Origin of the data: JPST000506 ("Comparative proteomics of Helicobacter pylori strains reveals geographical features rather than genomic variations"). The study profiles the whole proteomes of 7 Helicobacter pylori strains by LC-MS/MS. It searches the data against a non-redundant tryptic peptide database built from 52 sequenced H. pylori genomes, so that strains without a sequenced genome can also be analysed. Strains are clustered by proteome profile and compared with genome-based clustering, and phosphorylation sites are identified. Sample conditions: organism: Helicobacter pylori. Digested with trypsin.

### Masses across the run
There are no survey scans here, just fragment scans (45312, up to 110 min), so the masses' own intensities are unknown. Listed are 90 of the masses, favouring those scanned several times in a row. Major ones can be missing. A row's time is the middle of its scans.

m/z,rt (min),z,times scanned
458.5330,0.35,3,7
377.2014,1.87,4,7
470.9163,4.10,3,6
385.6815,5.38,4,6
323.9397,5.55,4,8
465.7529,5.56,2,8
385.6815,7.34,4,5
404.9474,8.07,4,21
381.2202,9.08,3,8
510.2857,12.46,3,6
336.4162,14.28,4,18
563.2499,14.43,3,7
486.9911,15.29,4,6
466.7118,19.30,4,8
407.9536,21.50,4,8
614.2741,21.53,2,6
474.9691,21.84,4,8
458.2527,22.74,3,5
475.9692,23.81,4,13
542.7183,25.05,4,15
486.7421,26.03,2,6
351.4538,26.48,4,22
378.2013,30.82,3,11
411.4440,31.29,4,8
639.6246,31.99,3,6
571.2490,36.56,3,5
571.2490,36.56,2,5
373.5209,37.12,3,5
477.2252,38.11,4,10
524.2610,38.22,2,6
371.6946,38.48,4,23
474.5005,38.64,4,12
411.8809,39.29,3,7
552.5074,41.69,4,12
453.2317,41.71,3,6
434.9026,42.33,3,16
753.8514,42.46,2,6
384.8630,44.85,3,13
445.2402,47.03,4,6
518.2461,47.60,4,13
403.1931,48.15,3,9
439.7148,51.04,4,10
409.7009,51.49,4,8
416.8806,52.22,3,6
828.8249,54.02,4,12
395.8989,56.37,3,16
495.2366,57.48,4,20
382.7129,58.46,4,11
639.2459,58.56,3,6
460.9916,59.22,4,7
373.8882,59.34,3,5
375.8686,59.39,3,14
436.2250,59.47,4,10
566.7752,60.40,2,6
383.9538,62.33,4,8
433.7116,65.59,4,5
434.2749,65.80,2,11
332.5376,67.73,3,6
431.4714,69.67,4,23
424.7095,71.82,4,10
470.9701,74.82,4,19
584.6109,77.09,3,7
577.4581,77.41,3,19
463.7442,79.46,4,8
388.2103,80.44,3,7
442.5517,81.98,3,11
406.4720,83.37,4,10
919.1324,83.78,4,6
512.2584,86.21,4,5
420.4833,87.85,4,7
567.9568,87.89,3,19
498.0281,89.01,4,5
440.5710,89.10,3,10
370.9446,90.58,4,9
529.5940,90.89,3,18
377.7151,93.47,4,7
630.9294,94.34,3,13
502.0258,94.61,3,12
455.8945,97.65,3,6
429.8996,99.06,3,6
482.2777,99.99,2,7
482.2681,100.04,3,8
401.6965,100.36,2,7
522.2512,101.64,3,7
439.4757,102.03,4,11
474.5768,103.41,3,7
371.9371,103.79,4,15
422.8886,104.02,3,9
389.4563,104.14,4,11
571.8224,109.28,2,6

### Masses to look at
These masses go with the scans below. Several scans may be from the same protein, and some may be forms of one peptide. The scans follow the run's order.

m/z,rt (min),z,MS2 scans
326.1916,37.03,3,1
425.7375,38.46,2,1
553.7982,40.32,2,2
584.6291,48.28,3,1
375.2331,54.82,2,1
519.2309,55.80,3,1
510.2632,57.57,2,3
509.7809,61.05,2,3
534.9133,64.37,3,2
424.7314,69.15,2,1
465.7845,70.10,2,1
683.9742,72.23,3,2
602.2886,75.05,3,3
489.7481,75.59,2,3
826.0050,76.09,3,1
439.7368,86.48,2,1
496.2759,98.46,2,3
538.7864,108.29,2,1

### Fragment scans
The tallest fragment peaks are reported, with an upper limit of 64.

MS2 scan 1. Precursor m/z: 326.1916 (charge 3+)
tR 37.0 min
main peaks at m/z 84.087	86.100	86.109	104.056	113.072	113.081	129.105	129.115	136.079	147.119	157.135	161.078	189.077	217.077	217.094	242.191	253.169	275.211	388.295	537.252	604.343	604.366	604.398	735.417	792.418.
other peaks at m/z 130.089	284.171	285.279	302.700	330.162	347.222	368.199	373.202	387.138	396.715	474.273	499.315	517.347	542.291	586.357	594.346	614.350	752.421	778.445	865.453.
Plausible peptides:
- AIGMSELKK (very strong, 98%)
Fragment assignments: 157.14 [a2+], 275.21 [y2+], 388.30 [y3+], 396.72 [y7++], 499.32 [y4-H2O+], 586.36 [y5-H2O+], 604.37 [y5+], 735.42 [y6+], 792.42 [y7+]

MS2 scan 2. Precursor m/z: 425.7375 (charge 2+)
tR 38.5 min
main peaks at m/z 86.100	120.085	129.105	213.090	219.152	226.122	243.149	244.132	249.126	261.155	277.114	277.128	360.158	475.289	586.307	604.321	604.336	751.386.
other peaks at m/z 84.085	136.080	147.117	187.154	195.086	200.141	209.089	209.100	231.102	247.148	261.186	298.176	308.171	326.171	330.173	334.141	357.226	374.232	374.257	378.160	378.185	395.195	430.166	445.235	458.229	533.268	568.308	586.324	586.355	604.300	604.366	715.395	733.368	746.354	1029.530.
Plausible peptides:
- VFETLNK (very strong, 99%)
Fragment assignments: 219.15 [a2+], 244.13 [y2-NH3+], 247.15 [b2+], 261.16 [y2+], 374.23 [y3+], 475.29 [y4+], 586.32 [y5-H2O+], 604.34 [y5+], 751.39 [y6+]

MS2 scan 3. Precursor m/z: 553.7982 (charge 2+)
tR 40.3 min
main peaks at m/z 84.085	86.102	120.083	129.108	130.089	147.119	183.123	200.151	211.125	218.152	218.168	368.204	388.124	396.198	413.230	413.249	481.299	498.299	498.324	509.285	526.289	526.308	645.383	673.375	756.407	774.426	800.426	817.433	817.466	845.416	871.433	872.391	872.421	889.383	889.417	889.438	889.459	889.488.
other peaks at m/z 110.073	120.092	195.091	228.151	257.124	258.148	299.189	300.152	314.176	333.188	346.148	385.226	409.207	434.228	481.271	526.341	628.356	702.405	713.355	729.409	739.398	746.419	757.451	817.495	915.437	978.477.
Plausible peptides:
- RAANLFTDAK (very strong, 99%)
Fragment assignments: 120.08 [imm F], 130.09 [y1-NH3+], 200.15 [a2+], 211.13 [b2-NH3+], 218.15 [y2+], 228.15 [b2+], 257.12 [internal-AAN], 299.19 [b3+], 396.20 [b4-NH3+], 413.23 [b4+], 434.23 [y4+], 509.29 [b5-NH3+], 526.31 [b5+], 673.38 [b6+], 756.41 [b7-H2O+], 774.43 [b7+], 871.43 [b8-H2O+], 872.42 [b8-NH3+], 889.46 [b8+]

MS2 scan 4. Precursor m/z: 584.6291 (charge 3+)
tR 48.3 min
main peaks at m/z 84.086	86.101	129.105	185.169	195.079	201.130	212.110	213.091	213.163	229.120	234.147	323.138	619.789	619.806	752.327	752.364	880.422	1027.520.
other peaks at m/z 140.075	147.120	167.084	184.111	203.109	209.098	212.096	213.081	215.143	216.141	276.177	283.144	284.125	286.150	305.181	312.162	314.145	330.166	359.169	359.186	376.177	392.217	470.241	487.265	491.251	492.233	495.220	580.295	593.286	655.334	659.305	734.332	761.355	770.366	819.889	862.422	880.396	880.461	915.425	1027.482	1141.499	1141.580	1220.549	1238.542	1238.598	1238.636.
Plausible peptides:
- IVETAPNFKGDTSSASK (very strong, 99%)
Fragment assignments: 185.17 [a2+], 213.16 [b2+], 234.15 [y2+], 305.18 [y3+], 330.17 [internal-VET], 359.17 [internal-PNF], 392.22 [y4+], 487.27 [internal-PNFK], 580.30 [y6+], 619.81 [y12++], 655.33 [y13++], 734.33 [y8-H2O+], 752.33 [y8+], 761.36 [y15-H2O++], 770.37 [y15++], 819.89 [y16++], 862.42 [y9-H2O+], 880.42 [y9+], 1027.52 [y10+], 1238.60 [y12+]

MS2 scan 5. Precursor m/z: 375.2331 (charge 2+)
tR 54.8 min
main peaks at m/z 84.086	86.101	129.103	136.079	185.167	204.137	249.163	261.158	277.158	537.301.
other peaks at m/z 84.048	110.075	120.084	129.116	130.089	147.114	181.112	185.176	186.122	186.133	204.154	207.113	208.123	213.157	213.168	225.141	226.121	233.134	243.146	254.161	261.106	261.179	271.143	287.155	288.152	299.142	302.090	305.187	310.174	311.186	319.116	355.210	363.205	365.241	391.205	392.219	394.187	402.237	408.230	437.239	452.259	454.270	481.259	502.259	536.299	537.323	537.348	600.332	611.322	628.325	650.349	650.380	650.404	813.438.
Plausible peptides:
- VLYIGGK (very strong, 98%)
Fragment assignments: 129.10 [y1-H2O+], 130.09 [y1-NH3+], 147.11 [y1+], 185.17 [a2+], 186.12 [y2-H2O+], 204.14 [y2+], 213.16 [b2+], 243.15 [y3-H2O+], 261.16 [y3+], 537.30 [y5+], 650.38 [y6+]

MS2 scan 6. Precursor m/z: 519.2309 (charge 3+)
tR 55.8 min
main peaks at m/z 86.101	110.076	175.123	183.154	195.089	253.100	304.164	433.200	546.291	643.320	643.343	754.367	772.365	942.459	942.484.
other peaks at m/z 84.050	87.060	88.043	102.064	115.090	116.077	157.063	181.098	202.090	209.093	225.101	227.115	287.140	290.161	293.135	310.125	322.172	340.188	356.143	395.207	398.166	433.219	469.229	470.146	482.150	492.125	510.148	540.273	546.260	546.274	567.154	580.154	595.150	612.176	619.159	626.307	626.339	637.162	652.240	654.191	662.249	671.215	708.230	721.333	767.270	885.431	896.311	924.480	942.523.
Plausible peptides:
- NSC[Carbamidomethyl]DHGIEPLEER (very strong, 99%)
Fragment assignments: 287.14 [y2-NH3+], 304.16 [y2+], 322.17 [y5++], 340.19 [internal-IEP], 433.20 [y3+], 469.23 [internal-EPLE], 470.15 [internal-C[Carbamidomethyl]DHG], 540.27 [y9++], 546.29 [y4+], 626.31 [y5-NH3+], 643.34 [y5+], 654.19 [b6-NH3+], 671.22 [b6+], 721.33 [y12++], 754.37 [y6-H2O+], 767.27 [b7-NH3+], 772.37 [y6+], 896.31 [b8-NH3+], 924.48 [y8-H2O+], 942.48 [y8+]

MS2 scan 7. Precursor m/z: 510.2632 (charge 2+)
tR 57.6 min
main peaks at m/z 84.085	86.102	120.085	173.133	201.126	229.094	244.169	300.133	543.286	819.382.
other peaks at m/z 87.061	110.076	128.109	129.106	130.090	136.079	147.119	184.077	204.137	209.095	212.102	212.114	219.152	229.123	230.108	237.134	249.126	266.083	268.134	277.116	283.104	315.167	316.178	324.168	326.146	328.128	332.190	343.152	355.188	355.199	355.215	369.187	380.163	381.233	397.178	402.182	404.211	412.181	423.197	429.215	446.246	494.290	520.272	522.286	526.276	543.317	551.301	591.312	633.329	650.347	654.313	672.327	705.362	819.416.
Plausible peptides:
- SINNAFEPK (strong, 90%)
Fragment assignments: 120.09 [imm F], 130.09 [y1-NH3+], 173.13 [a2+], 201.13 [b2+], 244.17 [y2+], 315.17 [b3+], 355.20 [y3-H2O+], 412.18 [b4-NH3+], 429.22 [b4+], 520.27 [y4+], 591.31 [y5+], 705.36 [y6+], 819.42 [y7+]

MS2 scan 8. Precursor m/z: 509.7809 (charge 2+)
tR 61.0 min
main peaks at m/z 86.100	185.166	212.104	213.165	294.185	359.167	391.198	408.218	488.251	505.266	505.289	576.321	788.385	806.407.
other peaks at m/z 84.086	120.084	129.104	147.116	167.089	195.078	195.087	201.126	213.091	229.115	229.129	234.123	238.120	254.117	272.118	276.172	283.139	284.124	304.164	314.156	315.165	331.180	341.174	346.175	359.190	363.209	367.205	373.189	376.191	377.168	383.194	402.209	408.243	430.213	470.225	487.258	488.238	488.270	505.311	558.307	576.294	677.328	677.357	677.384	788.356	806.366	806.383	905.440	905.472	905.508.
Plausible peptides:
- IVETAPNFK (very strong, 99%)
Fragment assignments: 129.10 [y1-H2O+], 185.17 [a2+], 276.17 [y2-H2O+], 283.14 [internal-APN], 294.19 [y2+], 391.20 [y3-NH3+], 408.22 [y3+], 488.25 [y4-NH3+], 576.32 [y5+], 677.36 [y6+], 788.39 [y7-H2O+], 806.41 [y7+], 905.47 [y8+]

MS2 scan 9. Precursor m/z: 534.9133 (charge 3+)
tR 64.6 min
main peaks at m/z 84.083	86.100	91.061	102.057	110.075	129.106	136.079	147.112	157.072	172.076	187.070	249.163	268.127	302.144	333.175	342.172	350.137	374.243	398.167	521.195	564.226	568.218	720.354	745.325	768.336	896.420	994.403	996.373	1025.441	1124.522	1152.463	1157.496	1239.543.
Plausible peptides:
- IYSDVEERYDGEK (very strong, 99%)
Fragment assignments: 147.11 [y1+], 249.16 [a2+], 333.18 [y3+], 745.33 [y12++], 896.42 [y7+], 1025.44 [y8+], 1124.52 [y9+], 1239.54 [y10+]

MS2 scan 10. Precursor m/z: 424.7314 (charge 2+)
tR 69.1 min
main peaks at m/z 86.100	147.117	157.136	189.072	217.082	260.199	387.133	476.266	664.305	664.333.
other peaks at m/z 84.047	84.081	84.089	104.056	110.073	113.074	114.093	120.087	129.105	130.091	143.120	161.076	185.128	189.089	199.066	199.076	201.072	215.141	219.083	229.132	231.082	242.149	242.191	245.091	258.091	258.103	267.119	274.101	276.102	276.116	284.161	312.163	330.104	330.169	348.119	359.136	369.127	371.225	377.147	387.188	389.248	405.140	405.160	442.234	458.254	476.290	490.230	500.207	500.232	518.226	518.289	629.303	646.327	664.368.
Plausible peptides:
- AIGMSELK (moderate, 80%)
Fragment assignments: 84.08 [imm K-NH3], 157.14 [a2+], 185.13 [b2+], 242.15 [b3+], 258.09 [internal-GMS-H2O], 260.20 [y2+], 276.10 [internal-GMS], 348.12 [internal-MSE], 371.23 [y3-H2O+], 405.14 [internal-GMSE], 458.25 [y4-H2O+], 476.27 [y4+], 646.33 [y6-H2O+], 664.33 [y6+]

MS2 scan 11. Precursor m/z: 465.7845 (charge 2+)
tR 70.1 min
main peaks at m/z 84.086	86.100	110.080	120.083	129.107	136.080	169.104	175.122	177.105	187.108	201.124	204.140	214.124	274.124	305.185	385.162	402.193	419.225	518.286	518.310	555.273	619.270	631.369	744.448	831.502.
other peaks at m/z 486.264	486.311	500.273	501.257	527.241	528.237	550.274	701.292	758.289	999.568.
Plausible peptides:
- VSLIVNTGK (very strong, 99%)
Fragment assignments: 187.11 [b2+], 305.19 [y3+], 402.19 [y4-NH3+], 419.23 [y4+], 500.27 [y5-H2O+], 501.26 [y5-NH3+], 518.29 [y5+], 631.37 [y6+], 744.45 [y7+], 831.50 [y8+]

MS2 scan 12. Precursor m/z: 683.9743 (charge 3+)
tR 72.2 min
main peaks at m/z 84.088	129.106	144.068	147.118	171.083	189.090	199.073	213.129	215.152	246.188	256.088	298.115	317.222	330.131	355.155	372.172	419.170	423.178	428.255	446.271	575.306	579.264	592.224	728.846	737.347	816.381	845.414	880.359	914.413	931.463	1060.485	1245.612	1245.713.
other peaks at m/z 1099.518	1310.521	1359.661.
Plausible peptides:
- DTGSDTNNGKENEIEEAVK (strong, 90%)
Fragment assignments: 189.09 [a2+], 199.07 [b2-H2O+], 256.09 [b3-H2O+], 317.22 [y3+], 330.13 [internal-EEA], 428.26 [y4-H2O+], 575.31 [y5+], 728.85 [y13-NH3++], 845.41 [y15++], 931.46 [y8+], 1245.61 [y11+], 1359.66 [y12+]

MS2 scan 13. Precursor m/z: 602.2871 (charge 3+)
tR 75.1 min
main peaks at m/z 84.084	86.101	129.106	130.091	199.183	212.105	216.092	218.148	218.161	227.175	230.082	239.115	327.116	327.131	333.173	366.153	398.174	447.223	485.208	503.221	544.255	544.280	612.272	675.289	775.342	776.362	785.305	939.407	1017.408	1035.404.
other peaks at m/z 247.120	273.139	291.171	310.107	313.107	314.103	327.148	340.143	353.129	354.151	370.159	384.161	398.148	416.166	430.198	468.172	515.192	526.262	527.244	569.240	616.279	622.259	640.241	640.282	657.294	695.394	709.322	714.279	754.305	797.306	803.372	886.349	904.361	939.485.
Plausible peptides:
- IIATNDTHYTMPNDAK (strong, 90%)
Fragment assignments: 199.18 [a2+], 218.15 [y2+], 227.18 [b2+], 327.13 [internal-PND], 333.17 [y3+], 430.20 [y4-NH3+], 447.22 [y4+], 503.22 [y13+++], 526.26 [y5-H2O+], 527.24 [y5-NH3+], 544.28 [y5+], 657.29 [y6-H2O+], 776.36 [y7+], 939.41 [y8+]

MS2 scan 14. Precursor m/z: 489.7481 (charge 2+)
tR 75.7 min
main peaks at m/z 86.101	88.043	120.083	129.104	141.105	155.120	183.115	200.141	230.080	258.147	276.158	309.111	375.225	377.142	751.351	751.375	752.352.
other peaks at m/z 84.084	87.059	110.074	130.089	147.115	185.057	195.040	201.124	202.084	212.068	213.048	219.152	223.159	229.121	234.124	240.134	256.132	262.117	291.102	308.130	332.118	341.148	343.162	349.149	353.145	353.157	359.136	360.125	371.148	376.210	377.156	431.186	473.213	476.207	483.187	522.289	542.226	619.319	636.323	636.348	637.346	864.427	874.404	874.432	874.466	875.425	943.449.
Plausible peptides:
- NIDNFVEK (very strong, 99%)
Fragment assignments: 120.08 [imm F], 147.12 [y1+], 200.14 [a2+], 258.15 [y2-H2O+], 276.16 [y2+], 343.16 [b3+], 375.23 [y3+], 522.29 [y4+], 619.32 [y5-NH3+], 636.32 [y5+], 751.35 [y6+]

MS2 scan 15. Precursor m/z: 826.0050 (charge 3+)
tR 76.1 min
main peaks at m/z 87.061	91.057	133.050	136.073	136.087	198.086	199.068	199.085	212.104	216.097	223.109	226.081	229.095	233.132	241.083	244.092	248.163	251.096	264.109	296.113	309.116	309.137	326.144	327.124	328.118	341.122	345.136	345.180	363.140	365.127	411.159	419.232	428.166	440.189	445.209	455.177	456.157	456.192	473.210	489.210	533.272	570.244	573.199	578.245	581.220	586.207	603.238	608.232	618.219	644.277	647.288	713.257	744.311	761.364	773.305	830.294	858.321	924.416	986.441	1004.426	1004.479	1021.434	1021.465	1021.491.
Plausible peptides:
- YSNENPNNFNTC[Carbamidomethyl]PYNNNGNTK (strong, 90%)
Fragment assignments: 136.07 [imm Y], 223.11 [a2+], 248.16 [y2+], 345.18 [y3-NH3+], 419.23 [y4+], 533.27 [y5+], 608.23 [b5+], 761.36 [y7+], 924.42 [y8+], 1004.43 [y9-NH3+], 1021.47 [y9+]

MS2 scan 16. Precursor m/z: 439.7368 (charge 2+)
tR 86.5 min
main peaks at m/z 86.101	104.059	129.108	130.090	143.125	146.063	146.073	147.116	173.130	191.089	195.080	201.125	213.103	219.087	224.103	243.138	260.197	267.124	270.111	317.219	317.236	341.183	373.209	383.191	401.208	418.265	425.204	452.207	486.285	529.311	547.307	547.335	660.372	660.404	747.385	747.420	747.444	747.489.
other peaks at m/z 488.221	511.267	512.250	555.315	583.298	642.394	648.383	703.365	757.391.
Plausible peptides:
- MSLETGLK (very strong, 99%)
Fragment assignments: 147.12 [y1+], 191.09 [a2+], 201.13 [y4-NH3++], 260.20 [y2+], 317.22 [y3+], 418.27 [y4+], 547.31 [y5+], 642.39 [y6-H2O+], 660.40 [y6+], 747.42 [y7+]

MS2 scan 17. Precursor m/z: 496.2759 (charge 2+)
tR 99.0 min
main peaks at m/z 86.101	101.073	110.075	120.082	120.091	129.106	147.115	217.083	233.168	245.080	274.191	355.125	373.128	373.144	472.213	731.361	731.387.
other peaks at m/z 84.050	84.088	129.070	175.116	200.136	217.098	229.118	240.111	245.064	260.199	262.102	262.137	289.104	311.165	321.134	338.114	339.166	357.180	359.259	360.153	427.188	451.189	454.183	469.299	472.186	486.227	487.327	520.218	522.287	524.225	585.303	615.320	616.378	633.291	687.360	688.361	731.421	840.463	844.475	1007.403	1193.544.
Plausible peptides:
- FIDEQVIK (very strong, 99%)
Fragment assignments: 120.08 [imm F], 147.12 [y1+], 233.17 [a2+], 260.20 [y2+], 339.17 [internal-EQV-H2O], 357.18 [internal-EQV], 359.26 [y3+], 487.33 [y4+], 616.38 [y5+], 633.29 [b5+], 731.39 [y6+], 844.48 [y7+]

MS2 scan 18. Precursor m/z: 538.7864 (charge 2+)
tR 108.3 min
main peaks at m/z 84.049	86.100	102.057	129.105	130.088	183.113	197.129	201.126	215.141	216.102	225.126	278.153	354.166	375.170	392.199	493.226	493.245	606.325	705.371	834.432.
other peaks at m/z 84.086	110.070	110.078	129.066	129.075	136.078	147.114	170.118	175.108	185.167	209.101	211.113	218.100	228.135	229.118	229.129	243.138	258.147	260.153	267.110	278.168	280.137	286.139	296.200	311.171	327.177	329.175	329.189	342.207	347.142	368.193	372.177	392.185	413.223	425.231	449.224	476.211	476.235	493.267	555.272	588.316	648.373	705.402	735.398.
Plausible peptides:
- EIEVITNMK (very strong, 99%)
Fragment assignments: 130.09 [y1-NH3+], 147.11 [y1+], 215.14 [a2+], 225.13 [b2-H2O+], 243.14 [b2+], 278.15 [y2+], 354.17 [b3-H2O+], 372.18 [b3+], 375.17 [y3-NH3+], 392.20 [y3+], 476.21 [y4-NH3+], 493.25 [y4+], 588.32 [y5-H2O+], 606.33 [y5+], 705.40 [y6+], 834.43 [y7+]

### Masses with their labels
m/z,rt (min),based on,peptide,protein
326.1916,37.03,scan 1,AIGMSELKK,efp
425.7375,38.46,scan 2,VFETLNK,homB
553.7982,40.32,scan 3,RAANLFTDAK,homB
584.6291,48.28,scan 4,IVETAPNFKGDTSSASK,efp
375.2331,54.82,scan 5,VLYIGGK,homB
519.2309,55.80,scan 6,NSC[Carbamidomethyl]DHGIEPLEER,cheAY
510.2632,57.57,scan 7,SINNAFEPK,TonB-dependent receptor family protein (A0A7K1NZE2)
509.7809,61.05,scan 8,IVETAPNFK,efp
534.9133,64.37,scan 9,IYSDVEERYDGEK,cheAY
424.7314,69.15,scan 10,AIGMSELK (uncertain),"efp, if the peptide is right"
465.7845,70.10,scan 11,VSLIVNTGK,a variant or close relative of TonB-dependent receptor family protein (A0A7K1NZE2)
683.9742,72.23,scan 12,DTGSDTNNGKENEIEEAVK,cheAY
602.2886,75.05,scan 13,IIATNDTHYTMPNDAK,dnaE
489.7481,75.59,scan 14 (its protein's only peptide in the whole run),NIDNFVEK,MCE family protein (A0A7K1P076) (rests on one peptide)
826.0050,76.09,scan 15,YSNENPNNFNTC[Carbamidomethyl]PYNNNGNTK,homB
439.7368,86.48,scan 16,MSLETGLK,dnaE
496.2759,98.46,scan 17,FIDEQVIK,dnaE
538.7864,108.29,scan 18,EIEVITNMK,dnaE

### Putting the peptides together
- Scans 1, 4 and 8: 3 peptides of Elongation factor P (efp, P56004). These scans cover residues 2-10 and 134-150 of its 187 residues. Scan 10 may belong here too.
- Scans 2, 3, 5 and 15: 4 peptides of HomB (homB, B6RSE8). These scans cover residues 64-73, 88-94, 176-182 and 191-211 of its 661 residues.
- Scans 6, 9 and 12: 3 peptides of Sensor histidine kinase CheAY (cheAY, O25153). These scans cover residues 106-124, 291-303 and 385-397 of its 803 residues.
- Scans 7 and 11: 2 peptides of TonB-dependent receptor family protein (F7218_02790, A0A7K1NZE2) or of its close relatives.
- Scans 13, 16, 17 and 18: 4 peptides of DNA polymerase III subunit alpha (dnaE, Q9ZJF9). These scans cover residues 195-226 and 352-360 of its 1211 residues.